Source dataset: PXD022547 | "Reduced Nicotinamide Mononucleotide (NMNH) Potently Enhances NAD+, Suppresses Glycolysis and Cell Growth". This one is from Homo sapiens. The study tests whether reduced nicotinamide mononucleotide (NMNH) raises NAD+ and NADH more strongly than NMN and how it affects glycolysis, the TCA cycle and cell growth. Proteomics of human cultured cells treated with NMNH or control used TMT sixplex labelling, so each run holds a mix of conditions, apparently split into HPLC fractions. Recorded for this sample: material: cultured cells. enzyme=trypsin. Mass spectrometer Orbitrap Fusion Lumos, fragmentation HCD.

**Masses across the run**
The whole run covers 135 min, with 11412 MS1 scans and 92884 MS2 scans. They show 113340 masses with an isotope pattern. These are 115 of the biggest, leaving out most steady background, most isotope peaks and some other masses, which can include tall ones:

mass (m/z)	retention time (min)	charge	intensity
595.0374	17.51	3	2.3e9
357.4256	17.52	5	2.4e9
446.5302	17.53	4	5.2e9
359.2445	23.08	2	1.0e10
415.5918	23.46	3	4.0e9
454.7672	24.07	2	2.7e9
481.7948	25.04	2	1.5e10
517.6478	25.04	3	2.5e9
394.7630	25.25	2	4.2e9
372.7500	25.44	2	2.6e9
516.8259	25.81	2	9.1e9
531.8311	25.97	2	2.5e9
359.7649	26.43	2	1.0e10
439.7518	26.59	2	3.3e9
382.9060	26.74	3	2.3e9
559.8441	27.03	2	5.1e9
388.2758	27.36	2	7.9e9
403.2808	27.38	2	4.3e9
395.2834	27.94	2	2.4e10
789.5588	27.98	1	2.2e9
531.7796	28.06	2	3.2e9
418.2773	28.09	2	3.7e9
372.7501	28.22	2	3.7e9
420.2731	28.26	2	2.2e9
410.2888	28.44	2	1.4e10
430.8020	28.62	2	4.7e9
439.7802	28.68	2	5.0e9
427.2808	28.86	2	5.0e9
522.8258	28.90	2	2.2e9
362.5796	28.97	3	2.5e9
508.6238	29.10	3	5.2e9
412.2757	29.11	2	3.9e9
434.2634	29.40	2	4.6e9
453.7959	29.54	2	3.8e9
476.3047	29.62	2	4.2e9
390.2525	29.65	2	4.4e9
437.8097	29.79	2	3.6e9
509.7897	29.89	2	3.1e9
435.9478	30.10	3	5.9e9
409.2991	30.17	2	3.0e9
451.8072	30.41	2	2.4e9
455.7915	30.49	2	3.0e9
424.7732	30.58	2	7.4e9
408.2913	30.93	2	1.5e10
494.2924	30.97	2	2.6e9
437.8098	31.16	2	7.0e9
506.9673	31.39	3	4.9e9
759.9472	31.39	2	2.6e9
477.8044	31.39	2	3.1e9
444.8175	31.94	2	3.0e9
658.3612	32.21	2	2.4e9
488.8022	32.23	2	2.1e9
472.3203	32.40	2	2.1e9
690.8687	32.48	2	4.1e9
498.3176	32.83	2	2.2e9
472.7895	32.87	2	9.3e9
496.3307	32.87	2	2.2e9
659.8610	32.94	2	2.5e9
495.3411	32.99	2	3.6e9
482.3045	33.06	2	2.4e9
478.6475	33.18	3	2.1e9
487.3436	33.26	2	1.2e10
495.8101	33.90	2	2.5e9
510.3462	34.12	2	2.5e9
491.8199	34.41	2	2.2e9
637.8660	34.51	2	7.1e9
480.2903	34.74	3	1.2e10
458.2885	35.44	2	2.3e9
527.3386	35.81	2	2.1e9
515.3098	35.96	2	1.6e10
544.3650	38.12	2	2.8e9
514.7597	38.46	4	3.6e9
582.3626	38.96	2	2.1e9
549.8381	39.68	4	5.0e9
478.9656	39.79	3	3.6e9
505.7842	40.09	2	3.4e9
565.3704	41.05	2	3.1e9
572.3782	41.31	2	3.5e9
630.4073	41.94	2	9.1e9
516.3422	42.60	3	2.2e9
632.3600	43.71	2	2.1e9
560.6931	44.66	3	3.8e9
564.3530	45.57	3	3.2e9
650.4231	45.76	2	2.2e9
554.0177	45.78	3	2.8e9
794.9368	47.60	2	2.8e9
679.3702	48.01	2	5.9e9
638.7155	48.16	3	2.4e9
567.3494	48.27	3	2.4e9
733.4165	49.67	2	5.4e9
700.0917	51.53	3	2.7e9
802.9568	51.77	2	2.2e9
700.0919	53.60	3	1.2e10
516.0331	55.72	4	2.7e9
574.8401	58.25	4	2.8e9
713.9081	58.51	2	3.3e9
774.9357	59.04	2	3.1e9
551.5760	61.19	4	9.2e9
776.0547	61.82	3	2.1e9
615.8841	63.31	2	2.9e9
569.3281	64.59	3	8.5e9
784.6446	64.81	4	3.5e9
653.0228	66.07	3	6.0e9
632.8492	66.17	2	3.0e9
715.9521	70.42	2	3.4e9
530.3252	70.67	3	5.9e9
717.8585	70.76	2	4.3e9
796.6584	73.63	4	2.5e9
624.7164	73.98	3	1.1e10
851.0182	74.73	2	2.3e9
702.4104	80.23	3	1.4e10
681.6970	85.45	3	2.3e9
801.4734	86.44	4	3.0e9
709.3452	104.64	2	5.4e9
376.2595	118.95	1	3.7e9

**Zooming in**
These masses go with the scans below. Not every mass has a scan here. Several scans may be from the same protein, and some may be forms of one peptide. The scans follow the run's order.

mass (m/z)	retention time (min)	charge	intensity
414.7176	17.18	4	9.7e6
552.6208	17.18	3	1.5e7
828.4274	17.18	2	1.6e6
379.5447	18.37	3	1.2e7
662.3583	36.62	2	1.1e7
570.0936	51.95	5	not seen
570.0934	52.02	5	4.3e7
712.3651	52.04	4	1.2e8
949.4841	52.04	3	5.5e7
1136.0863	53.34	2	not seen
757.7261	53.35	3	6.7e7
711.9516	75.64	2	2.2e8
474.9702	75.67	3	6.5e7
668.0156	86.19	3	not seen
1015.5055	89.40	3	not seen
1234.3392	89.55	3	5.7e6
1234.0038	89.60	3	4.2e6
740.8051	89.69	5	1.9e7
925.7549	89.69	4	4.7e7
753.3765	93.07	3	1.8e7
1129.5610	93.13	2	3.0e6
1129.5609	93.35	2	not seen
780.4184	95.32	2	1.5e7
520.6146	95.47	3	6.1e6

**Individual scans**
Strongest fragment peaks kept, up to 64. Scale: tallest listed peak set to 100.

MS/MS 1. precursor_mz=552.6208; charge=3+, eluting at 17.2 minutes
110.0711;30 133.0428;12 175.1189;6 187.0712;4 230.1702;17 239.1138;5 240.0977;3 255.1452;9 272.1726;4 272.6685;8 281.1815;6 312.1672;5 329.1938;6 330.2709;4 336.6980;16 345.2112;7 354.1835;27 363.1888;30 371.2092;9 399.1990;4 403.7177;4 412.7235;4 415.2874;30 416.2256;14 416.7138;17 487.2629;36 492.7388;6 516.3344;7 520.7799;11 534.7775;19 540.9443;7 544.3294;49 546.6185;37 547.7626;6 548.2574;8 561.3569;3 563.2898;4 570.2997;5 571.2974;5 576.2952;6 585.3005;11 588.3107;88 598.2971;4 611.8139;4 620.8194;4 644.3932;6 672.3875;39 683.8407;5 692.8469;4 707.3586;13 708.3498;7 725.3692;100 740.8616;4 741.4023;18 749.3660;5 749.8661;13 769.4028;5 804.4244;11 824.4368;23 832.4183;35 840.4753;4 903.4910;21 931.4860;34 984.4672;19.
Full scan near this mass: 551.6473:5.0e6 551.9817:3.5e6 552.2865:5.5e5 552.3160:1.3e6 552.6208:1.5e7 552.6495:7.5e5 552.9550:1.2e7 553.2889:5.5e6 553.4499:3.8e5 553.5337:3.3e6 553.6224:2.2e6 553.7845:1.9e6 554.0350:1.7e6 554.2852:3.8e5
ID: K(+229.16)GEQC(+57.02)VHTASGPR (0.90) or (+229.16)-KGEQC(+57.02)VHTASGPR (0.05)
Peak assignments for the first candidate:
H immonium 110.0711
C(cam) immonium 133.0428
y1+ 175.1189
GE internal 187.0712
cleaved tag 230.1702
HT internal 239.1138
y2-NH3+ 255.1452
y2+ 272.1726
b3++ 272.6685
y3-NH3+ 312.1672
y3+ 329.1938
a1+ 330.2709
b4++ 336.6980
y7-H2O++ 354.1835
y7++ 363.1888
y4-NH3+ 399.1990
y8-H2O++ 403.7177
y8++ 412.7235
b2+ 415.2874
y4+ 416.2256
b5++ 416.7138
y5+ 487.2629
y9++ 492.7388
a3+ 516.3344
b7++ 534.7775
b3+ 544.3294
precursor-H2O+++ 546.6185
y10-H2O++ 547.7626
y10-NH3++ 548.2574
y6-H2O+ 570.2997
b8-H2O++ 576.2952
b8++ 585.3005
y6+ 588.3107
b9-H2O++ 611.8139
b9++ 620.8194
a4+ 644.3932
b4+ 672.3875
b11-H2O++ 683.8407
b11++ 692.8469
y7-H2O+ 707.3586
y7-NH3+ 708.3498
y7+ 725.3692
a5+ 804.4244
y8+ 824.4368
b5+ 832.4183
a6+ 903.4910
b6+ 931.4860
y9+ 984.4672

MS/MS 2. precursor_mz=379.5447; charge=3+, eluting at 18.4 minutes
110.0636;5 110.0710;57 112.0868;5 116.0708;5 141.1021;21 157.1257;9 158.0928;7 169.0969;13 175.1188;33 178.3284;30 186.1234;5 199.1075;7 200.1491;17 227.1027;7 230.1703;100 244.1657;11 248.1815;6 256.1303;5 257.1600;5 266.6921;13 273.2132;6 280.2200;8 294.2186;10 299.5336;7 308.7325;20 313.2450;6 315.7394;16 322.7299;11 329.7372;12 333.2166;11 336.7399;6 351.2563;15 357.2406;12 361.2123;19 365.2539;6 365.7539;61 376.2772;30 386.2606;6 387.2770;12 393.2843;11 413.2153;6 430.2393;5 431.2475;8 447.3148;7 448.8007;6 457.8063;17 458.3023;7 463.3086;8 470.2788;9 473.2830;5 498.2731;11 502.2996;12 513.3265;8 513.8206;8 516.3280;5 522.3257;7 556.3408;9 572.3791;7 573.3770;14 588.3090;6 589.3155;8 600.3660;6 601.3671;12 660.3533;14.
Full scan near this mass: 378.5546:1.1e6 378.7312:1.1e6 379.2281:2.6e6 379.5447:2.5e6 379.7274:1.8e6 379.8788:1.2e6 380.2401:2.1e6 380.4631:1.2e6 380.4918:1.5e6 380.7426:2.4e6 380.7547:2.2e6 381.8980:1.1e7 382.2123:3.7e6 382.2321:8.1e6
ID: (+229.16)-MHHDIVR (0.70) or something unlisted (0.30)
Peak assignments:
H immonium 110.0710
R-NH3 immonium 112.0868
y1-NH3+ 158.0928
y1+ 175.1188
cleaved tag 230.1703
y2-NH3+ 257.1600
a1+ 333.2166
b1+ 361.2123
y3+ 387.2770
a2+ 470.2788
b2+ 498.2731
y4+ 502.2996

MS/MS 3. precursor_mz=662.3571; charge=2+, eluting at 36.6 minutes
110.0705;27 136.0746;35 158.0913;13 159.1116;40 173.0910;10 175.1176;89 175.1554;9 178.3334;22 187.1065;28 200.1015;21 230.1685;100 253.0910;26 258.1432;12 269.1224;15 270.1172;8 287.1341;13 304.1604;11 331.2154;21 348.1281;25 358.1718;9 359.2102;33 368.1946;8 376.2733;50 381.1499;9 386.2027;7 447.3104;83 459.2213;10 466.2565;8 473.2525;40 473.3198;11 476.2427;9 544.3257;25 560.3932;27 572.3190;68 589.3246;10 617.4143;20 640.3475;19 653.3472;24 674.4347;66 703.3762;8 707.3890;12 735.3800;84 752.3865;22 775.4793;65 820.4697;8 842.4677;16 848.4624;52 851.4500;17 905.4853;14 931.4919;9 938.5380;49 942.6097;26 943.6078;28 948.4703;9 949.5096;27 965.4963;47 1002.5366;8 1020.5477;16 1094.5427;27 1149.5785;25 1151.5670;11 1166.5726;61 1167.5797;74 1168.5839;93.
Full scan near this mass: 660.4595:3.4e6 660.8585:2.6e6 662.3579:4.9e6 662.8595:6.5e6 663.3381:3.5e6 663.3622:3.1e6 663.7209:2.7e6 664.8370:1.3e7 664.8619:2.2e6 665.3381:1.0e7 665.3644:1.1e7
ID: (+229.16)-ENVYLTAER (0.99)
Peak assignments:
Y immonium 136.0746
y1-NH3+ 158.0913
y1+ 175.1176
cleaved tag 230.1685
y2-NH3+ 287.1341
y2+ 304.1604
a1+ 331.2154
y3-NH3+ 358.1718
b1+ 359.2102
y4-NH3+ 459.2213
b2+ 473.2525
y4+ 476.2427
a3+ 544.3257
b3+ 572.3190
y5+ 589.3246
precursor-H2O++ 653.3472
a4+ 707.3890
b4+ 735.3800
y6+ 752.3865
a5+ 820.4697
b5+ 848.4624
y7+ 851.4500
b6-H2O+ 931.4919
y8-NH3+ 948.4703
b6+ 949.5096
y8+ 965.4963
b7-H2O+ 1002.5366
b7+ 1020.5477
b8+ 1149.5785

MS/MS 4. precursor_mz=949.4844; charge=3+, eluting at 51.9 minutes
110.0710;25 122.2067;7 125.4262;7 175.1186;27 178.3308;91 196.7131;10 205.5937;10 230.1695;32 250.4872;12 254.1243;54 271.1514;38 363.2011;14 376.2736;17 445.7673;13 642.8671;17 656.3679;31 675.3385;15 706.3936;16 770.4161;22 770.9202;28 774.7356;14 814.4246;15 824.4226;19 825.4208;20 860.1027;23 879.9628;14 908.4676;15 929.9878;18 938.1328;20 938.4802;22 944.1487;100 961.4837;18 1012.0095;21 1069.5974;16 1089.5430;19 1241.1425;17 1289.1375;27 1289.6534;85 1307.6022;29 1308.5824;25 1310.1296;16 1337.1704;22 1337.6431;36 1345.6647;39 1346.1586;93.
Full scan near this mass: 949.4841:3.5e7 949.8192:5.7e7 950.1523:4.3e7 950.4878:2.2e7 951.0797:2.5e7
ID: NRPGSALEK(+229.16)EVESMGAHLNAYSTR (0.90)
Peak assignments:
H immonium 110.0710
y1+ 175.1186
cleaved tag 230.1695
b2-NH3+ 254.1243
b2+ 271.1514
y3+ 363.2011
b10++ 656.3679
b12++ 770.4161
b12++ M+1 770.9202
y7+ 824.4226
b8+ 825.4208
y8+ 961.4837
b17++ 1012.0095
y10+ 1089.5430
y12+ 1307.6022

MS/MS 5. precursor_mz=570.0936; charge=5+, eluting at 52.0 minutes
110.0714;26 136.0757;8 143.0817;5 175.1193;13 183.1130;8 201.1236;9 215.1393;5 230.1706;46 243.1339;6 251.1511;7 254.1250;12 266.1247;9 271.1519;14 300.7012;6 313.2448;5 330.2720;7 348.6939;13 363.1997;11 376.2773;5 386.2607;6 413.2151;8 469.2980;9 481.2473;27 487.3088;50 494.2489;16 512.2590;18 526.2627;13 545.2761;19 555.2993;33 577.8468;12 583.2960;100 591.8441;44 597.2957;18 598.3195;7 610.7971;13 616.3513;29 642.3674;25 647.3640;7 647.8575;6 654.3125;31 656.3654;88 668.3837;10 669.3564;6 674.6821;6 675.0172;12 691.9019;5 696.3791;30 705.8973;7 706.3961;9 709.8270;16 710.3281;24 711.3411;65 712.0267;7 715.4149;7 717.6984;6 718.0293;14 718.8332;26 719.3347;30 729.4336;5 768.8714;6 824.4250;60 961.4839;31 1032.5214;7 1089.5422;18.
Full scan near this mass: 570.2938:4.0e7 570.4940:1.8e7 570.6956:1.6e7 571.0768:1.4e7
Same neutral mass as scan 4, at another charge and at about the same time. Shared peaks include scan 4's b2+, b10++, y1+, y3+, y7+, y8+ and y10+.
ID: NRPGSALEK(+229.16)EVESMGAHLNAYSTR (0.99)
Peak assignments:
H immonium 110.0714
Y immonium 136.0757
y1+ 175.1193
LE-CO internal 215.1393
cleaved tag 230.1706
LE internal 243.1339
HL internal 251.1511
b2-NH3+ 254.1250
GAH internal 266.1247
b2+ 271.1519
b7++ 348.6939
y3+ 363.1997
b8++ 413.2151
EK(+229.16)-H2O internal 469.2980
y8++ 481.2473
EK(+229.16) internal 487.3088
b5-H2O+ 494.2489
b5+ 512.2590
y4+ 526.2627
y10++ 545.2761
a6+ 555.2993
b6+ 583.2960
b9++ 591.8441
y5+ 597.2957
y11++ 610.7971
EK(+229.16)E internal 616.3513
b10-H2O++ 647.3640
b10-NH3++ 647.8575
y12++ 654.3125
b10++ 656.3654
a7+ 668.3837
y16+++ 674.6821
b17+++ 675.0172
b7+ 696.3791
b11++ 705.8973
b11++ M+1 706.3961
y13-H2O++ 709.8270
y13-H2O++ M+1 710.3281
y6+ 711.3411
EK(+229.16)EV internal 715.4149
y17+++ 717.6984
y17+++ M+1 718.0293
y13++ 718.8332
y13++ M+1 719.3347
LEK(+229.16)E internal 729.4336
y7+ 824.4250
y8+ 961.4839
y9+ 1032.5214
y10+ 1089.5422

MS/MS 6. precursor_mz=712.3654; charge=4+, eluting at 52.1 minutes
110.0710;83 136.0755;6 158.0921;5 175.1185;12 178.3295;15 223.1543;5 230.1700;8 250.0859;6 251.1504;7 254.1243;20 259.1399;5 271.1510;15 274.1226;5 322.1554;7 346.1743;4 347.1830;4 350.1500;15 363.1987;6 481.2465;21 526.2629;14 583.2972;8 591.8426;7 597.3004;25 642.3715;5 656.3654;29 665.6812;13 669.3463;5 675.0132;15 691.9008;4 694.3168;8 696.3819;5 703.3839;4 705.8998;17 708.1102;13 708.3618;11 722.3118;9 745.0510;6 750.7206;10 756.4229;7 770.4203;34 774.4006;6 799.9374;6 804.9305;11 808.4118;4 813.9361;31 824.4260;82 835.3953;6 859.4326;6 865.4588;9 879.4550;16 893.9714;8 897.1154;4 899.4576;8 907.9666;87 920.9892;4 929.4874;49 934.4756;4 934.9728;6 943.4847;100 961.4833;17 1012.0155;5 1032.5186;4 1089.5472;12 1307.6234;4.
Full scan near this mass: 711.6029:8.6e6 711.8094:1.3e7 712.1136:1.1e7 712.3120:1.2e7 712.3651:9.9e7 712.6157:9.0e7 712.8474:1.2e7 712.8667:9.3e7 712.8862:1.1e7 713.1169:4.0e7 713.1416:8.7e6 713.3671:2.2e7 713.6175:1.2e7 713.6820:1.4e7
The same neutral mass as scan 5, in a different charge state and at about the same time. Recurring here: that scan's y3+, y4+, y5+, y7+, y8+, y8++, y9+ and y10+.
ID: NRPGSALEK(+229.16)EVESMGAHLNAYSTR (0.99)
Peak assignments:
H immonium 110.0710
Y immonium 136.0755
y1-NH3+ 158.0921
y1+ 175.1185
HL-CO internal 223.1543
cleaved tag 230.1700
HL internal 251.1504
b2-NH3+ 254.1243
y2-NH3+ 259.1399
b2+ 271.1510
y3-NH3+ 346.1743
y3+ 363.1987
y8++ 481.2465
y4+ 526.2629
b6+ 583.2972
b9++ 591.8426
y5+ 597.3004
b10++ 656.3654
b17+++ 675.0132
y6-NH3+ 694.3168
b7+ 696.3819
b11++ 705.8998
precursor-NH3++++ 708.1102
precursor-NH3++++ M+1 708.3618
b19+++ 750.7206
b12++ 770.4203
b20+++ 774.4006
b13-H2O++ 804.9305
b13++ 813.9361
y7+ 824.4260
y22+++ 859.4326
b14++ 879.4550
b15-NH3++ 899.4576
b15++ 907.9666
b16-H2O++ 934.4756
b16-NH3++ 934.9728
b16++ 943.4847
y8+ 961.4833
b17++ 1012.0155
y9+ 1032.5186
y10+ 1089.5472
y12+ 1307.6234

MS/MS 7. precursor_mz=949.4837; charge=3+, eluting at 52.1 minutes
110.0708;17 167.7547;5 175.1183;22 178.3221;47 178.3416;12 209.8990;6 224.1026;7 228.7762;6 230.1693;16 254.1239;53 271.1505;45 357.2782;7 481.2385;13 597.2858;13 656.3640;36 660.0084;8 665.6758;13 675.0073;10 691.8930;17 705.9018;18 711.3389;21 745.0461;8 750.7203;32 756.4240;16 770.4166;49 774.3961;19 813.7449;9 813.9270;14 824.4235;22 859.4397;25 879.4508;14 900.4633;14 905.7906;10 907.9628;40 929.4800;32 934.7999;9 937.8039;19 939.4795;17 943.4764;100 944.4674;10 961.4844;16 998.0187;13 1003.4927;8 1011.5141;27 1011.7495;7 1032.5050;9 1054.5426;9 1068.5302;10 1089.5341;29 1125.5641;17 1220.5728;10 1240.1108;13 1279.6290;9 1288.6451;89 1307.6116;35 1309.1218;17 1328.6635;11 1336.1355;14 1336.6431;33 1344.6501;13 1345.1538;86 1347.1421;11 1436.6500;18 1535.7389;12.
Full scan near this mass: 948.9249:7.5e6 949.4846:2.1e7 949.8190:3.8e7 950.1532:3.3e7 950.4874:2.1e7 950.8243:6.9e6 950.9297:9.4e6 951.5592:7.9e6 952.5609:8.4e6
The same precursor as scan 4 and at about the same time. The peaks in common include that scan's b2+, b10++, b12++, y1+, y7+, y8+, y10+ and y12+.
ID: NRPGSALEK(+229.16)EVESMGAHLNAYSTR (0.99)
Peak assignments:
H immonium 110.0708
y1+ 175.1183
cleaved tag 230.1693
b2-NH3+ 254.1239
b2+ 271.1505
y8++ 481.2385
y5+ 597.2858
b10++ 656.3640
b11++ 705.9018
y6+ 711.3389
b12++ 770.4166
b13++ 813.9270
y7+ 824.4235
b14++ 879.4508
b15++ 907.9628
b16++ 943.4764
y8-NH3+ 944.4674
y8+ 961.4844
b17-NH3++ 1003.4927
y16++ 1011.5141
y9+ 1032.5050
y10+ 1089.5341
b19++ 1125.5641
y11+ 1220.5728
y21++ 1240.1108
y22-H2O++ 1279.6290
y22++ 1288.6451
y12+ 1307.6116
b23++ 1336.6431
y13+ 1436.6500
y14+ 1535.7389

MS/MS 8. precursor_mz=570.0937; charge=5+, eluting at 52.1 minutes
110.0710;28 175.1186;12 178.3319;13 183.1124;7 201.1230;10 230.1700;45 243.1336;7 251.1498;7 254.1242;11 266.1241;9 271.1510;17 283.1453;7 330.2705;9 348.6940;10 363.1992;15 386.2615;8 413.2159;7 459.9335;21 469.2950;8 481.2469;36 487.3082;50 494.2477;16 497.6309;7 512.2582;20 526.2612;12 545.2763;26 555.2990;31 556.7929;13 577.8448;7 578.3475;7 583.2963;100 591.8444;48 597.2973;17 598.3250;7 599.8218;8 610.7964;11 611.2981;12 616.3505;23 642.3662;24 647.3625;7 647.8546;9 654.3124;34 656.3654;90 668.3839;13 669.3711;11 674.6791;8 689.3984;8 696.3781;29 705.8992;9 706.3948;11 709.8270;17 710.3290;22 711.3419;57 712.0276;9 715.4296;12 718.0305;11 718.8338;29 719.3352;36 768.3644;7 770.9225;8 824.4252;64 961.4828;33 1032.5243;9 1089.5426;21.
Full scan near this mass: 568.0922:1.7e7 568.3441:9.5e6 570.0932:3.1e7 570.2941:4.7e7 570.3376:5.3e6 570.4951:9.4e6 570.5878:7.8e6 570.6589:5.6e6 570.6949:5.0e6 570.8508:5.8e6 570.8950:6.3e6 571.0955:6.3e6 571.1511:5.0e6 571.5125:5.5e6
Same neutral mass as scan 6, in a different charge state and at about the same time. Shared peaks include that scan's y3+, y4+, y5+, y7+, y8+, y8++, y9+ and y10+.
ID: NRPGSALEK(+229.16)EVESMGAHLNAYSTR (0.99)
Peak assignments:
H immonium 110.0710
y1+ 175.1186
cleaved tag 230.1700
LE internal 243.1336
HL internal 251.1498
b2-NH3+ 254.1242
GAH internal 266.1241
b2+ 271.1510
b6-H2O++ 283.1453
b7++ 348.6940
y3+ 363.1992
b8++ 413.2159
EK(+229.16)-H2O internal 469.2950
y8++ 481.2469
EK(+229.16) internal 487.3082
b5-H2O+ 494.2477
b5+ 512.2582
y4+ 526.2612
y10++ 545.2763
a6+ 555.2990
b6+ 583.2963
b9++ 591.8444
y5+ 597.2973
y11++ 610.7964
y11++ M+1 611.2981
EK(+229.16)E internal 616.3505
b10-H2O++ 647.3625
b10-NH3++ 647.8546
y12++ 654.3124
b10++ 656.3654
a7+ 668.3839
y16+++ 674.6791
b7+ 696.3781
b11++ 705.8992
b11++ M+1 706.3948
y13-H2O++ 709.8270
y13-H2O++ M+1 710.3290
y6+ 711.3419
y13++ 718.8338
y13++ M+1 719.3352
y14++ 768.3644
y7+ 824.4252
y8+ 961.4828
y9+ 1032.5243
y10+ 1089.5426

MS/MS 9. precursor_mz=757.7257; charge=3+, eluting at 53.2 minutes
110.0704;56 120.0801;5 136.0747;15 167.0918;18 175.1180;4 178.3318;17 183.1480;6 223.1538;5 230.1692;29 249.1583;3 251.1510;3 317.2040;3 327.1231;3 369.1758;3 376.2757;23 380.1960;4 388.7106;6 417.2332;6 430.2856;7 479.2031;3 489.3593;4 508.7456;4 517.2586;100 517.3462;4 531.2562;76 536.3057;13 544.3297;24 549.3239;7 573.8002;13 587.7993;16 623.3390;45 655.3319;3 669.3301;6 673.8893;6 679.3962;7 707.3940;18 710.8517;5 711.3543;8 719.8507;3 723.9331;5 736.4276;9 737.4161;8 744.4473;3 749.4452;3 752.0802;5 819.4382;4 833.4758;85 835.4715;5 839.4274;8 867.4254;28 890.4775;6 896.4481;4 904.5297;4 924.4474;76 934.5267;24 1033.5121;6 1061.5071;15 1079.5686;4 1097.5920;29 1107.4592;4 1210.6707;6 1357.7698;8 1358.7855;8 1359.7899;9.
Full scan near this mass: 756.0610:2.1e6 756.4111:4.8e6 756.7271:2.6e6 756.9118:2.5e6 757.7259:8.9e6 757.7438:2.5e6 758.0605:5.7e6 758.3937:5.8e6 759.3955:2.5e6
ID: (+229.16)-SLNYC(+57.02)GHIYTPISC(+57.02)K(+229.16) (0.99)
Peak assignments:
H immonium 110.0704
Y immonium 136.0747
HI-CO internal 223.1538
cleaved tag 230.1692
HI internal 251.1510
b1+ 317.2040
y1+ 376.2757
b2+ 430.2856
b7++ 531.2562
y2+ 536.3057
b3+ 544.3297
b8++ 587.7993
y3+ 623.3390
b9++ 669.3301
a4+ 679.3962
b4+ 707.3940
b10-H2O++ 710.8517
b10-H2O++ M+1 711.3543
b10++ 719.8507
y4+ 736.4276
y5+ 833.4758
a5+ 839.4274
b5+ 867.4254
a6+ 896.4481
b6+ 924.4474
y6+ 934.5267
a7+ 1033.5121
b7+ 1061.5071
y7-H2O+ 1079.5686
y7+ 1097.5920
y8+ 1210.6707

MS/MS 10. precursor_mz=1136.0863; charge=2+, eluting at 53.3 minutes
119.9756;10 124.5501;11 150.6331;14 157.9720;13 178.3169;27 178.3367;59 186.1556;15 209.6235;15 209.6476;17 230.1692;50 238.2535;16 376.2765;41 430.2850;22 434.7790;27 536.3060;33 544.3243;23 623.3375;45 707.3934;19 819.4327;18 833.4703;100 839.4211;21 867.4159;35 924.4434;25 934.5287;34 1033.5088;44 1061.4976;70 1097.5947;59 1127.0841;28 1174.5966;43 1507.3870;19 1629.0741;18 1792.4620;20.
The same neutral mass as scan 9, in a different charge state and at about the same time. The peaks in common include scan 9's b6+, b7+, y1+, y2+, y3+, y5+, y6+ and y7+.
ID: (+229.16)-SLNYC(+57.02)GHIYTPISC(+57.02)K(+229.16) (0.99)
Peak assignments:
cleaved tag 230.1692
y1+ 376.2765
b2+ 430.2850
y2+ 536.3060
b3+ 544.3243
y3+ 623.3375
b4+ 707.3934
y5+ 833.4703
a5+ 839.4211
b5+ 867.4159
b6+ 924.4434
y6+ 934.5287
a7+ 1033.5088
b7+ 1061.4976
y7+ 1097.5947
precursor-H2O++ 1127.0841
b8+ 1174.5966

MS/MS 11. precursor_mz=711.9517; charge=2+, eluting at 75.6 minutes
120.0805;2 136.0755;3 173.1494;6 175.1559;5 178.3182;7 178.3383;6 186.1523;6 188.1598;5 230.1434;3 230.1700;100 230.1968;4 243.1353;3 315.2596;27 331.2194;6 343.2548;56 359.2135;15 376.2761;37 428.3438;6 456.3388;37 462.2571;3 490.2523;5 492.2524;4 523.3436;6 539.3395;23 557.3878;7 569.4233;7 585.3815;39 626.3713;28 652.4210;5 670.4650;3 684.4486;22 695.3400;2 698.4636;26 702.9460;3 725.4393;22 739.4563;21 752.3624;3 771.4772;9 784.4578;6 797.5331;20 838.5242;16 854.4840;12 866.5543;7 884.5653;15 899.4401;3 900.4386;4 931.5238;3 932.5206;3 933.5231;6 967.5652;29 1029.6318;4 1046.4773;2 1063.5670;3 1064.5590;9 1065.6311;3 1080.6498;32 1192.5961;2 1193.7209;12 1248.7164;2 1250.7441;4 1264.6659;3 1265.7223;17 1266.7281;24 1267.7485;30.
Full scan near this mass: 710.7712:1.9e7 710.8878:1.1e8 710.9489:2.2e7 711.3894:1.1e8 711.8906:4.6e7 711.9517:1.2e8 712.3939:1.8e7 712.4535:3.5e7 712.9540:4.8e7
ID: (+229.16)-LLEIVSYK(+229.16) (0.95)
Peak assignments:
Y immonium 136.0755
cleaved tag 230.1700
LE internal 243.1353
a1+ 315.2596
b1+ 343.2548
y1+ 376.2761
a2+ 428.3438
b2+ 456.3388
y2+ 539.3395
a3+ 557.3878
b3+ 585.3815
y3+ 626.3713
b4+ 698.4636
precursor-H2O++ 702.9460
y4+ 725.4393
b5+ 797.5331
y5+ 838.5242
b6-H2O+ 866.5543
b6+ 884.5653
y6+ 967.5652
y7+ 1080.6498
Probably co-isolated: (+229.16)-ILIDSIYK(+229.16)/2 at m/z 711.95, with b3+ 569.4233, y3+ 652.4210, b4+ 684.4486, y4+ 739.4563, b5+ 771.4772, y5+ 854.4840

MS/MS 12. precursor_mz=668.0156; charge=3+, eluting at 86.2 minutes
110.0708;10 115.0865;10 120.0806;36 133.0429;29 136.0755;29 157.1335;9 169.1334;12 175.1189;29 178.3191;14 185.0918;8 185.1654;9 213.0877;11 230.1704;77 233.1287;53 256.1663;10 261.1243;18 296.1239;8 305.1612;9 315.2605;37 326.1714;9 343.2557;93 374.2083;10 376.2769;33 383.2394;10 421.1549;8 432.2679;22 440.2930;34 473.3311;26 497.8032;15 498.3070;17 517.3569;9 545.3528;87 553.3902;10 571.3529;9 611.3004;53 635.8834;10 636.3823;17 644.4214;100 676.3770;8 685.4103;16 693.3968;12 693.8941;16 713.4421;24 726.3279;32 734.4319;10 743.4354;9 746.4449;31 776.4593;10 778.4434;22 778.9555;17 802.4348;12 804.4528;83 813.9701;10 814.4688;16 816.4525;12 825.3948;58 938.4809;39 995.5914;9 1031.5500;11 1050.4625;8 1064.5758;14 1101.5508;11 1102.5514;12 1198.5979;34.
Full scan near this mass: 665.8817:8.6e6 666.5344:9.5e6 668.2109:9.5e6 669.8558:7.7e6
ID: (+229.16)-TTLVC(+57.02)PYLVDTGMFR (0.99)
Peak assignments:
F immonium 120.0806
C(cam) immonium 133.0429
Y immonium 136.0755
y1+ 175.1189
cleaved tag 230.1704
PY-CO internal 233.1287
PY internal 261.1243
y2-NH3+ 305.1612
PYL internal 374.2083
C(+57.02)PY internal 421.1549
b2+ 432.2679
a3+ 517.3569
b3+ 545.3528
y5+ 611.3004
b4+ 644.4214
y6+ 726.3279
a5+ 776.4593
b5+ 804.4528
y7+ 825.3948
y8+ 938.4809
b7+ 1064.5758
y9+ 1101.5508
y9+ M+1 1102.5514
y10+ 1198.5979

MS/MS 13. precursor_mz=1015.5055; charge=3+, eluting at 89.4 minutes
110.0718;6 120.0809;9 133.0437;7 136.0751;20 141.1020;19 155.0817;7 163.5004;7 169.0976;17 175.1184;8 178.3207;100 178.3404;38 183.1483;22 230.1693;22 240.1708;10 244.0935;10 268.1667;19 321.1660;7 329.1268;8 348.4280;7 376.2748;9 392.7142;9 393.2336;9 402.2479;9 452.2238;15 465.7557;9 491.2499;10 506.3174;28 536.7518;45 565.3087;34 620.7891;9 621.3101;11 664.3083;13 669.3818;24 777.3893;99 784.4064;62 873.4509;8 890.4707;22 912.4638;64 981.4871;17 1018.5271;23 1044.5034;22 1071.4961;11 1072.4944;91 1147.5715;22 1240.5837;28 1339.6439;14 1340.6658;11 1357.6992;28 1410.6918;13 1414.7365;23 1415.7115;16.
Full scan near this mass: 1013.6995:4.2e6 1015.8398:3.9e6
ID: (+229.16)-YIYDQC(+57.02)PAVAGYGPIEQLPDYNRI (0.99)
Peak assignments:
C(cam) immonium 133.0437
Y immonium 136.0751
PA-CO internal 141.1020
GP internal 155.0817
PA internal 169.0976
cleaved tag 230.1693
DQ internal 244.0935
PAV internal 268.1667
C(+57.02)PA internal 329.1268
b1+ 393.2336
y3+ 402.2479
b2+ 506.3174
y4+ 565.3087
b3+ 669.3818
y6+ 777.3893
b4+ 784.4064
y7-NH3+ 873.4509
y7+ 890.4707
b5+ 912.4638
y8+ 1018.5271
a6+ 1044.5034
b6+ 1072.4944
y9+ 1147.5715
b8+ 1240.5837
b9+ 1339.6439
y11+ 1357.6992
b10+ 1410.6918
y12+ 1414.7365

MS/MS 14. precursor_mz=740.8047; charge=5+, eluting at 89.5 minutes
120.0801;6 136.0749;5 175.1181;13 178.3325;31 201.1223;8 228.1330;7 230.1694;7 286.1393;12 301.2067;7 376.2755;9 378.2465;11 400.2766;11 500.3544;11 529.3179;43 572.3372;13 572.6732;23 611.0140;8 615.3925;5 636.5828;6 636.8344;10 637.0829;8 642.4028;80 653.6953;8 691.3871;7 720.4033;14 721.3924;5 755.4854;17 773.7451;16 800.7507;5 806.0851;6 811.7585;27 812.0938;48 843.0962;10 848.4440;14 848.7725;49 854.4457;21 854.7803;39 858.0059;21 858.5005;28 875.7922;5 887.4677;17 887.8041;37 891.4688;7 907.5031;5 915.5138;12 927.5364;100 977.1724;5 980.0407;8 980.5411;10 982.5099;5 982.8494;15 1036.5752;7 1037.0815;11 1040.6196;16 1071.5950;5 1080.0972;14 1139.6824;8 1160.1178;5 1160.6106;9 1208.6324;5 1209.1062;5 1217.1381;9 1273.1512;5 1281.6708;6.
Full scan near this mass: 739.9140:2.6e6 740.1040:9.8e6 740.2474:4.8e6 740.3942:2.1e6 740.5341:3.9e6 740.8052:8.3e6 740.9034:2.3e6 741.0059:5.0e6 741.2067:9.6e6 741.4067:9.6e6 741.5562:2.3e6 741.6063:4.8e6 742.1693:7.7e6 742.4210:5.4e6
ID: (+229.16)-AVELLGDIVQNC(+57.02)SLEDSQIEK(+229.16)ERDVILR (0.99)
Peak assignments:
y1+ 175.1181
SL internal 201.1223
VQ internal 228.1330
cleaved tag 230.1694
LGD internal 286.1393
b1+ 301.2067
b2+ 400.2766
y4+ 500.3544
b3+ 529.3179
y12+++ 572.3372
y12+++ M+1 572.6732
b4+ 642.4028
y14+++ 653.6953
y15+++ 691.3871
y16+++ 720.4033
b5+ 755.4854
y17+++ 773.7451
y18+++ 811.7585
y18+++ M+1 812.0938
y19+++ 854.4457
y19+++ M+1 854.7803
y12++ 858.0059
y12++ M+1 858.5005
y20+++ 887.4677
y20+++ M+1 887.8041
y13++ 915.5138
b7+ 927.5364
y14++ 980.0407
y14++ M+1 980.5411
y23+++ 982.5099
y23+++ M+1 982.8494
y15++ 1036.5752
y15++ M+1 1037.0815
b8+ 1040.6196
y16-NH3++ 1071.5950
y16++ 1080.0972
b9+ 1139.6824
y17++ 1160.1178
y17++ M+1 1160.6106
y18-NH3++ 1208.6324
y18++ 1217.1381

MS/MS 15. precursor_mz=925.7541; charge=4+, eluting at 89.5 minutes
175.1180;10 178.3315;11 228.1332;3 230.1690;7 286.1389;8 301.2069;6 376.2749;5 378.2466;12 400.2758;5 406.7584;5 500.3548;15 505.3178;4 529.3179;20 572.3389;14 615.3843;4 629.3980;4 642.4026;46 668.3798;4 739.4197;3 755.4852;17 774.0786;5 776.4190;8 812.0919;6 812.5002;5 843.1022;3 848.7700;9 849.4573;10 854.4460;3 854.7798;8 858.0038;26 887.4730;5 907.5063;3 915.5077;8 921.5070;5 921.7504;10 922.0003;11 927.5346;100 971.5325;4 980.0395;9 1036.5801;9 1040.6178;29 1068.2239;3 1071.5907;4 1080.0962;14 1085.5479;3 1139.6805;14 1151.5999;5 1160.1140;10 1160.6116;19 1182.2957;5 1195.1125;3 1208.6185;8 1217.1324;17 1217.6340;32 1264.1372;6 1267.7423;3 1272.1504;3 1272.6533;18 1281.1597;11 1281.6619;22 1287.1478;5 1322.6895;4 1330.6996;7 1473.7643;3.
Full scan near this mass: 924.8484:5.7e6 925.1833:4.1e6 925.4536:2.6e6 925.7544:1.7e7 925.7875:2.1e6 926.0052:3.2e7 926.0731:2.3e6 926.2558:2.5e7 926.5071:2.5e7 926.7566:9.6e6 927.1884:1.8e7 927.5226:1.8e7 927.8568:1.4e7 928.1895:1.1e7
The same neutral mass as scan 14, at another charge and at about the same time. Shared peaks include that scan's y12+++, y14++, y15++, y16++, y17++, y18++, y19+++ and y20+++.
ID: (+229.16)-AVELLGDIVQNC(+57.02)SLEDSQIEK(+229.16)ERDVILR (0.99)
Peak assignments:
y1+ 175.1180
VQ internal 228.1332
cleaved tag 230.1690
LGD internal 286.1389
b1+ 301.2069
b2+ 400.2758
y4+ 500.3548
b3+ 529.3179
y12+++ 572.3389
y5+ 615.3843
y8++ 629.3980
b4+ 642.4026
b5+ 755.4852
b6+ 812.5002
y19+++ 854.4460
y19+++ M+1 854.7798
y12++ 858.0038
y20+++ 887.4730
b7+ 927.5346
y14-NH3++ 971.5325
y14++ 980.0395
y15++ 1036.5801
b8+ 1040.6178
y16-NH3++ 1071.5907
y16++ 1080.0962
b9+ 1139.6805
y17-NH3++ 1151.5999
y17++ 1160.1140
y17++ M+1 1160.6116
y18-NH3++ 1208.6185
y18++ 1217.1324
y18++ M+1 1217.6340
b10+ 1267.7423
y19-H2O++ 1272.1504
y19-NH3++ 1272.6533
y19++ 1281.1597
y19++ M+1 1281.6619
y20++ 1330.6996

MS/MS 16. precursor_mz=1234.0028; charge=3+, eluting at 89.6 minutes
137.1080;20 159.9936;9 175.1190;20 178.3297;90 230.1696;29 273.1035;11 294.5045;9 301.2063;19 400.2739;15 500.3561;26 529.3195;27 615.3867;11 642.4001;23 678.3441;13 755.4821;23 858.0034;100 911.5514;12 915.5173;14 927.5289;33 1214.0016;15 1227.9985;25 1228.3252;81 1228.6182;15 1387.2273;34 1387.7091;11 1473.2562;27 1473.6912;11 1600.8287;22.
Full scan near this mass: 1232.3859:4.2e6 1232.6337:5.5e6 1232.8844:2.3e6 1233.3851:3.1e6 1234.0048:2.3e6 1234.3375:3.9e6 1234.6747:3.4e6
Same neutral mass as scan 14, at another charge and at about the same time. Recurring here: scan 14's b3+, b4+, b5+, b7+, y1+, y4+, y12++ and y13++.
ID: (+229.16)-AVELLGDIVQNC(+57.02)SLEDSQIEK(+229.16)ERDVILR (0.90)
Peak assignments:
y1+ 175.1190
cleaved tag 230.1696
b1+ 301.2063
b2+ 400.2739
y4+ 500.3561
b3+ 529.3195
y5+ 615.3867
b4+ 642.4001
b5+ 755.4821
y12++ 858.0034
y13++ 915.5173
b7+ 927.5289
precursor-H2O+++ 1227.9985
precursor-NH3+++ 1228.3252
y21++ 1387.2273
y23++ 1473.2562
b24++ 1600.8287

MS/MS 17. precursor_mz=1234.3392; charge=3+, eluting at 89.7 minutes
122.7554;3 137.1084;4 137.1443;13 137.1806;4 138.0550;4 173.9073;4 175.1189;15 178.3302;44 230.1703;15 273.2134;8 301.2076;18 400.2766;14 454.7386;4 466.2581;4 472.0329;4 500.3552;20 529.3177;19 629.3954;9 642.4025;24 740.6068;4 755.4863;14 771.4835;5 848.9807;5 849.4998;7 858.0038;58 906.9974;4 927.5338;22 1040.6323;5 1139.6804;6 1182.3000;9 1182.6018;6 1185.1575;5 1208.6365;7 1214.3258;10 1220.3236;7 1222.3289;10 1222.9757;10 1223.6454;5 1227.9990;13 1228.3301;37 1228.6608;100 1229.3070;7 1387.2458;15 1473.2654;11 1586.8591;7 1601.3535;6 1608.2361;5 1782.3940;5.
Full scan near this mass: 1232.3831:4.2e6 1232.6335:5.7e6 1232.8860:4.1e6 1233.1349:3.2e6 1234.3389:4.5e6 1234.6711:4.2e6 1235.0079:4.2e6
ID: (+229.16)-AVELLGDIVQNC(+57.02)SLEDSQIEK(+229.16)ERDVILR selected as M+1 (0.90)
Peak assignments:
y1+ 175.1189
cleaved tag 230.1703
a1+ 273.2134
b1+ 301.2076
b2+ 400.2766
y4+ 500.3552
b3+ 529.3177
y8++ 629.3954
b4+ 642.4025
b5+ 755.4863
y6+ 771.4835
y12++ 858.0038
y13-NH3++ 906.9974
b7+ 927.5338
b9+ 1139.6804
precursor-H2O+++ 1227.9990
precursor-NH3+++ 1228.3301
precursor-NH3+++ M+1 1228.6608
y21++ 1387.2458
y23++ 1473.2654

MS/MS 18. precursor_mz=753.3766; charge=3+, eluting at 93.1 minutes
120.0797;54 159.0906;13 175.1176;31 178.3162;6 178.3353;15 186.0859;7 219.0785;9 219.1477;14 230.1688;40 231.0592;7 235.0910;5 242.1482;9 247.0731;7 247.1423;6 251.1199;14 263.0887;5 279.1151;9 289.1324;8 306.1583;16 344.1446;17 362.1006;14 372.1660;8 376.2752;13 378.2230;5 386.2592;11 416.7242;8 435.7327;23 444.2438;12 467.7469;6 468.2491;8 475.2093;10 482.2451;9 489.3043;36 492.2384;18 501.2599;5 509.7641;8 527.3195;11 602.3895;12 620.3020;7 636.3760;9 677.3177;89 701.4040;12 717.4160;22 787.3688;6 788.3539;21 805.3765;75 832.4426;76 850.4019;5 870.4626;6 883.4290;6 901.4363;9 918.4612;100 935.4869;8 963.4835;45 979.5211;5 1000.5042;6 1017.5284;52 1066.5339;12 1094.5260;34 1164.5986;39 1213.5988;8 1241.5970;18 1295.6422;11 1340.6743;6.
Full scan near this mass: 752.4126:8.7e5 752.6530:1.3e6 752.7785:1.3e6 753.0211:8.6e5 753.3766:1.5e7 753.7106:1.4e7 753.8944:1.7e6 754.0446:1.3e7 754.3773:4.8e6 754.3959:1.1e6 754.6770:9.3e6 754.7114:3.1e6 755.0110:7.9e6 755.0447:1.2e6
ID: MK(+229.16)IDDMMFVLQGQWMR (0.99)
Peak assignments:
F immonium 120.0797
W immonium 159.0906
y1+ 175.1176
QG internal 186.0859
DM-CO internal 219.0785
FV-CO internal 219.1477
cleaved tag 230.1688
DD internal 231.0592
MM-CO internal 235.0910
LQ internal 242.1482
DM internal 247.0731
FV internal 247.1423
MF-CO internal 251.1199
MM internal 263.0887
MF internal 279.1151
y2-NH3+ 289.1324
y2+ 306.1583
IDD internal 344.1446
DDM internal 362.1006
GQW internal 372.1660
b5++ 416.7242
y3-NH3+ 475.2093
b6++ 482.2451
b2+ 489.3043
y3+ 492.2384
b3+ 602.3895
y4+ 620.3020
y5+ 677.3177
K(+229.16)IDD internal 701.4040
b4+ 717.4160
y6-NH3+ 788.3539
y6+ 805.3765
b5+ 832.4426
y7-NH3+ 901.4363
y7+ 918.4612
a6+ 935.4869
b6+ 963.4835
y8-NH3+ 1000.5042
y8+ 1017.5284
a7+ 1066.5339
b7+ 1094.5260
y9+ 1164.5986
a8+ 1213.5988
b8+ 1241.5970
y10+ 1295.6422

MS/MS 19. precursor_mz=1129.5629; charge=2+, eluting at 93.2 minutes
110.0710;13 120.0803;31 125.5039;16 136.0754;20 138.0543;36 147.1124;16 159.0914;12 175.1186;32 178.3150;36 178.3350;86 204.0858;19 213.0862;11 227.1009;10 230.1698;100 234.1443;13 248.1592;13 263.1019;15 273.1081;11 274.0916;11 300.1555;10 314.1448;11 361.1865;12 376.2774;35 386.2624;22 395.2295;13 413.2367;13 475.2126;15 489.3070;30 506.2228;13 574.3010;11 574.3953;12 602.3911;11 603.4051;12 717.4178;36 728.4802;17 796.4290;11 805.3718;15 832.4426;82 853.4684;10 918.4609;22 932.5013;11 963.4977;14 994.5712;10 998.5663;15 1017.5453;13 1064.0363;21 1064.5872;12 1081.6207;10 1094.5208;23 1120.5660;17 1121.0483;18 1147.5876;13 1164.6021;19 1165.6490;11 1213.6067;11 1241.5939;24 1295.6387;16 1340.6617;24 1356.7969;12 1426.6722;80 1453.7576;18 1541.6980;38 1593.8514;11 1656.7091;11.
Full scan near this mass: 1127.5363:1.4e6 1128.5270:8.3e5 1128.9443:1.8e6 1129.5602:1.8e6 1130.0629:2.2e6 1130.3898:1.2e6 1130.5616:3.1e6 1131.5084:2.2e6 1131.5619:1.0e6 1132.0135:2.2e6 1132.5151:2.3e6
Same neutral mass as scan 18, at another charge and at about the same time. Recurring here: scan 18's b7+, b8+, y1+, y6+, y7+, y8+, y9+ and y10+.
ID: MK(+229.16)IDDMMFVLQGQWMR (0.99)
Peak assignments:
F immonium 120.0803
W immonium 159.0914
y1+ 175.1186
cleaved tag 230.1698
QGQ internal 314.1448
y3-NH3+ 475.2126
b2+ 489.3070
a3+ 574.3953
b3+ 602.3911
b4+ 717.4178
y6+ 805.3718
b5+ 832.4426
y7+ 918.4609
b6+ 963.4977
y8+ 1017.5453
y15++ 1064.0363
b7+ 1094.5208
precursor-H2O++ 1120.5660
precursor-NH3++ 1121.0483
y9-NH3+ 1147.5876
y9+ 1164.6021
b8+ 1241.5939
y10+ 1295.6387
b9+ 1340.6617
y11+ 1426.6722
b10+ 1453.7576
y12+ 1541.6980
y13+ 1656.7091

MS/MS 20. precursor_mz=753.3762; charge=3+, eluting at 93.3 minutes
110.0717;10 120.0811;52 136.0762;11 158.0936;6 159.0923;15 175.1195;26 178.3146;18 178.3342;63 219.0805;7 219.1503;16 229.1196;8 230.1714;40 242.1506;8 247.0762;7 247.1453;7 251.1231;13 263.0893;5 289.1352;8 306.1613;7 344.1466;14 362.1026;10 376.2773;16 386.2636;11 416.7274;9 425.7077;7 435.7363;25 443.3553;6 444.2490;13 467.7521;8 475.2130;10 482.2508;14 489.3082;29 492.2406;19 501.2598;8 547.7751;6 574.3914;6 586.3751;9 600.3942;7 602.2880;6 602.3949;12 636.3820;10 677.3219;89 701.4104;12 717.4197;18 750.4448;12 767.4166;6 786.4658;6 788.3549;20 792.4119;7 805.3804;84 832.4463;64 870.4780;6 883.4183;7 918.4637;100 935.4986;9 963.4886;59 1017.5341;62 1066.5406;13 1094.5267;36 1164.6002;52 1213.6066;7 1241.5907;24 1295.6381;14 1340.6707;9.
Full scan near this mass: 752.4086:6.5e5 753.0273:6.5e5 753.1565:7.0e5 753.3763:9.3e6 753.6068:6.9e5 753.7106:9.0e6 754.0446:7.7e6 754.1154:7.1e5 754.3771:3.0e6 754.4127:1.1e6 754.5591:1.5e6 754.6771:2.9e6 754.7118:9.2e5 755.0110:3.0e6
Same precursor as scan 18 and at about the same time. Shared peaks include scan 18's y2+, y3+, y5+, y6+, y7+, y8+, y9+ and y10+.
ID: MK(+229.16)IDDMMFVLQGQWMR (0.99)
Peak assignments:
F immonium 120.0811
y1-NH3+ 158.0936
W immonium 159.0923
y1+ 175.1195
DM-CO internal 219.0805
FV-CO internal 219.1503
ID internal 229.1196
cleaved tag 230.1714
LQ internal 242.1506
DM internal 247.0762
FV internal 247.1453
MM internal 263.0893
y2-NH3+ 289.1352
y2+ 306.1613
IDD internal 344.1466
DDM internal 362.1026
b5++ 416.7274
y3-NH3+ 475.2130
b6++ 482.2508
b2+ 489.3082
y3+ 492.2406
a3+ 574.3914
K(+229.16)ID internal 586.3751
y4-H2O+ 602.2880
b3+ 602.3949
y5+ 677.3219
K(+229.16)IDD internal 701.4104
b4+ 717.4197
y6-NH3+ 788.3549
y6+ 805.3804
b5+ 832.4463
y7+ 918.4637
a6+ 935.4986
b6+ 963.4886
y8+ 1017.5341
a7+ 1066.5406
b7+ 1094.5267
y9+ 1164.6002
a8+ 1213.6066
b8+ 1241.5907
y10+ 1295.6381
b9+ 1340.6707

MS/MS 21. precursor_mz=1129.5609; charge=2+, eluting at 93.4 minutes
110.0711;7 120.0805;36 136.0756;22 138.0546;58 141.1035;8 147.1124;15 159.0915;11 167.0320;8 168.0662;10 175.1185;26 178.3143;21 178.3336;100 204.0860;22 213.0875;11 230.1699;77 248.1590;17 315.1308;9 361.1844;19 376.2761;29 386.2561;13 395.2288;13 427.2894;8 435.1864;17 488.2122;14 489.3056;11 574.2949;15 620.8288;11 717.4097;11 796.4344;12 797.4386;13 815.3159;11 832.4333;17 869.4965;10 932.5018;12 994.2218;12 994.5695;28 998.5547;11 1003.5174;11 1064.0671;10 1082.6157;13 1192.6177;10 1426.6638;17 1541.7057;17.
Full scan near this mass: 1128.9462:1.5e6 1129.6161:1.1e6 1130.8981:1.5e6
Same neutral mass as scan 20, in a different charge state and at about the same time. Recurring here: that scan's b2+, b4+, b5+ and y1+.
ID: MK(+229.16)IDDMMFVLQGQWMR (0.70) or something unlisted (0.30)
Peak assignments:
F immonium 120.0805
W immonium 159.0915
y1+ 175.1185
cleaved tag 230.1699
b2+ 489.3056
y9-NH3++ 574.2949
b4+ 717.4097
b5+ 832.4333
y11+ 1426.6638
y12+ 1541.7057

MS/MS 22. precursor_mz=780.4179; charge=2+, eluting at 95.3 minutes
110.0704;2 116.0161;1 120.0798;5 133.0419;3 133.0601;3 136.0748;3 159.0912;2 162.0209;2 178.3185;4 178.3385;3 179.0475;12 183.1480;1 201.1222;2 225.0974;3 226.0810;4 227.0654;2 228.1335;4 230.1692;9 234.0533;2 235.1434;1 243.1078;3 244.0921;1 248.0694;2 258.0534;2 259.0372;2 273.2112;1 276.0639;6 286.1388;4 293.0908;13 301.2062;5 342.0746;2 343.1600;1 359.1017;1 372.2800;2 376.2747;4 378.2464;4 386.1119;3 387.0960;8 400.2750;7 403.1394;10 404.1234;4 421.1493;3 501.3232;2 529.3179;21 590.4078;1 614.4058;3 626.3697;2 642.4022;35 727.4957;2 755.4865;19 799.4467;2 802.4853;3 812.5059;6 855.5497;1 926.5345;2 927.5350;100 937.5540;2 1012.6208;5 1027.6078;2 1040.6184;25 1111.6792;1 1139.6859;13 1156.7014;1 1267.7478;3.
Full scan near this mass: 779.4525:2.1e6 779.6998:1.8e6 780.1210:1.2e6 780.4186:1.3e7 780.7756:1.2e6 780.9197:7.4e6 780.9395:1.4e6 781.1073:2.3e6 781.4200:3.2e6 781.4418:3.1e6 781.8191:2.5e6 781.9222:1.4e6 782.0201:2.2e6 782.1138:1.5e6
Compared with scan 16, the neutral mass is about 2140.17 Da lighter. Shared peaks include that scan's b1+, b2+, b3+, b4+, b5+ and b7+.
ID: (+229.16)-AVELLGDIVQNC(+57.02) (0.99)
Peak assignments:
C(cam) immonium 133.0419
y1+ 179.0475
VQ internal 228.1335
cleaved tag 230.1692
QN internal 243.1078
a1+ 273.2112
y2-NH3+ 276.0639
LGD internal 286.1388
y2+ 293.0908
b1+ 301.2062
a2+ 372.2800
b2+ 400.2750
y3-H2O+ 403.1394
y3-NH3+ 404.1234
y3+ 421.1493
a3+ 501.3232
b3+ 529.3179
a4+ 614.4058
b4+ 642.4022
a5+ 727.4957
b5+ 755.4865
b6+ 812.5059
b7+ 927.5350
a8+ 1012.6208
b8+ 1040.6184
b9+ 1139.6859
b10+ 1267.7478

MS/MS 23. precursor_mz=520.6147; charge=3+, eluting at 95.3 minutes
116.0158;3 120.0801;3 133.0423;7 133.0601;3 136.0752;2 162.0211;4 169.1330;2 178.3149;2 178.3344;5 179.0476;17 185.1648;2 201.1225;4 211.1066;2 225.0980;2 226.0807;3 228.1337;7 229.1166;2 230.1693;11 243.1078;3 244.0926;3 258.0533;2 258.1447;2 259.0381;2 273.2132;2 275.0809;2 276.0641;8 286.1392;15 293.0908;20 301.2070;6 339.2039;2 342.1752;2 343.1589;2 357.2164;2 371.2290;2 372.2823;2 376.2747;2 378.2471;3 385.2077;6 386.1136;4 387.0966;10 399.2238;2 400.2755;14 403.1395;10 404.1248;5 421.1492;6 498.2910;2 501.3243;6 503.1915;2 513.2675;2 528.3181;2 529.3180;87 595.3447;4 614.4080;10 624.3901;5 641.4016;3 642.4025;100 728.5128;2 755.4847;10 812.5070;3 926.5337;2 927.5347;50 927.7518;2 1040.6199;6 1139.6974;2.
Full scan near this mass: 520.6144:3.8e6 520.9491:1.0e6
The same neutral mass as scan 22, in a different charge state and at about the same time. The peaks in common include scan 22's b4+, b5+, b6+, b7+, b8+, y1+, y2+ and y3+.
ID: (+229.16)-AVELLGDIVQNC(+57.02) (0.99)
Peak assignments:
C(cam) immonium 133.0423
y1+ 179.0476
VE-CO internal 201.1225
VE-H2O internal 211.1066
VQ internal 228.1337
VE internal 229.1166
cleaved tag 230.1693
QN internal 243.1078
a1+ 273.2132
y2-H2O+ 275.0809
y2-NH3+ 276.0641
LGD internal 286.1392
y2+ 293.0908
b1+ 301.2070
VQN internal 342.1752
a2+ 372.2823
GDIV internal 385.2077
LLGD internal 399.2238
b2+ 400.2755
y3-H2O+ 403.1395
y3-NH3+ 404.1248
y3+ 421.1492
a3+ 501.3243
y4-NH3+ 503.1915
b3+ 529.3180
a4+ 614.4080
b4-H2O+ 624.3901
b4+ 642.4025
b5+ 755.4847
b6+ 812.5070
b7+ 927.5347
b8+ 1040.6199

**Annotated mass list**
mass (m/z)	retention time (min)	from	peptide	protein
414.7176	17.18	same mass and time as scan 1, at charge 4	K(+229.16)GEQC(+57.02)VHTASGPR (site uncertain)	NOTCH2
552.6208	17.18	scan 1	K(+229.16)GEQC(+57.02)VHTASGPR (site uncertain)	NOTCH2
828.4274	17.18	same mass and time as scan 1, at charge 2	K(+229.16)GEQC(+57.02)VHTASGPR (site uncertain)	NOTCH2
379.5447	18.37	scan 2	(+229.16)-MHHDIVR (uncertain)	NOTCH2 (or a close relative), if the peptide is right
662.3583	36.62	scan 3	(+229.16)-ENVYLTAER	RDH10
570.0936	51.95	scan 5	NRPGSALEK(+229.16)EVESMGAHLNAYSTR	UQCRC1
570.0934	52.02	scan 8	NRPGSALEK(+229.16)EVESMGAHLNAYSTR	UQCRC1
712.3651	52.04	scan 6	NRPGSALEK(+229.16)EVESMGAHLNAYSTR	UQCRC1
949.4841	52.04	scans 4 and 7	NRPGSALEK(+229.16)EVESMGAHLNAYSTR	UQCRC1
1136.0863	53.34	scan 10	(+229.16)-SLNYC(+57.02)GHIYTPISC(+57.02)K(+229.16)	USP7
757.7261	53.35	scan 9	(+229.16)-SLNYC(+57.02)GHIYTPISC(+57.02)K(+229.16)	USP7
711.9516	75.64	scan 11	(+229.16)-LLEIVSYK(+229.16)	USP7
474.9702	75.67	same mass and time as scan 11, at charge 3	(+229.16)-LLEIVSYK(+229.16)	USP7
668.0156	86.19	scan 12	(+229.16)-TTLVC(+57.02)PYLVDTGMFR	RDH10
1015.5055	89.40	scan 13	(+229.16)-YIYDQC(+57.02)PAVAGYGPIEQLPDYNRI	UQCRC1
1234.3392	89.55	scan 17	(+229.16)-AVELLGDIVQNC(+57.02)SLEDSQIEK(+229.16)ERDVILR selected as M+1	UQCRC1
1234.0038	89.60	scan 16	(+229.16)-AVELLGDIVQNC(+57.02)SLEDSQIEK(+229.16)ERDVILR	UQCRC1
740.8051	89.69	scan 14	(+229.16)-AVELLGDIVQNC(+57.02)SLEDSQIEK(+229.16)ERDVILR	UQCRC1
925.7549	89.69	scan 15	(+229.16)-AVELLGDIVQNC(+57.02)SLEDSQIEK(+229.16)ERDVILR	UQCRC1
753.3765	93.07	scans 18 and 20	MK(+229.16)IDDMMFVLQGQWMR	UQCRC1
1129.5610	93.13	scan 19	MK(+229.16)IDDMMFVLQGQWMR	UQCRC1
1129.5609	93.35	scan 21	MK(+229.16)IDDMMFVLQGQWMR (uncertain)	UQCRC1, if the peptide is right
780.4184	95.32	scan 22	(+229.16)-AVELLGDIVQNC(+57.02)	UQCRC1
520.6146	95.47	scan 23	(+229.16)-AVELLGDIVQNC(+57.02)	UQCRC1

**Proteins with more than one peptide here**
- Scans 3 and 12: 2 peptides of Retinol dehydrogenase 10 (RDH10, Q8IZV5). These scans cover residues 123-131 and 238-252 of its 341 residues.
- Scans 4, 5, 6, 7, 8, 13, 14, 15, 16, 17, 18, 19, 20, 22 and 23: 5 peptides of Cytochrome b-c1 complex subunit 1, mitochondrial (UQCRC1, P31930). These scans cover residues 103-126, 143-170, 363-378 and 448-471 of its 480 residues. Scan 21 may belong here too.
- Scans 9, 10 and 11: 2 peptides of Ubiquitin carboxyl-terminal hydrolase 7 (USP7, Q93009). These scans cover residues 698-712 and 941-948 of its 1102 residues.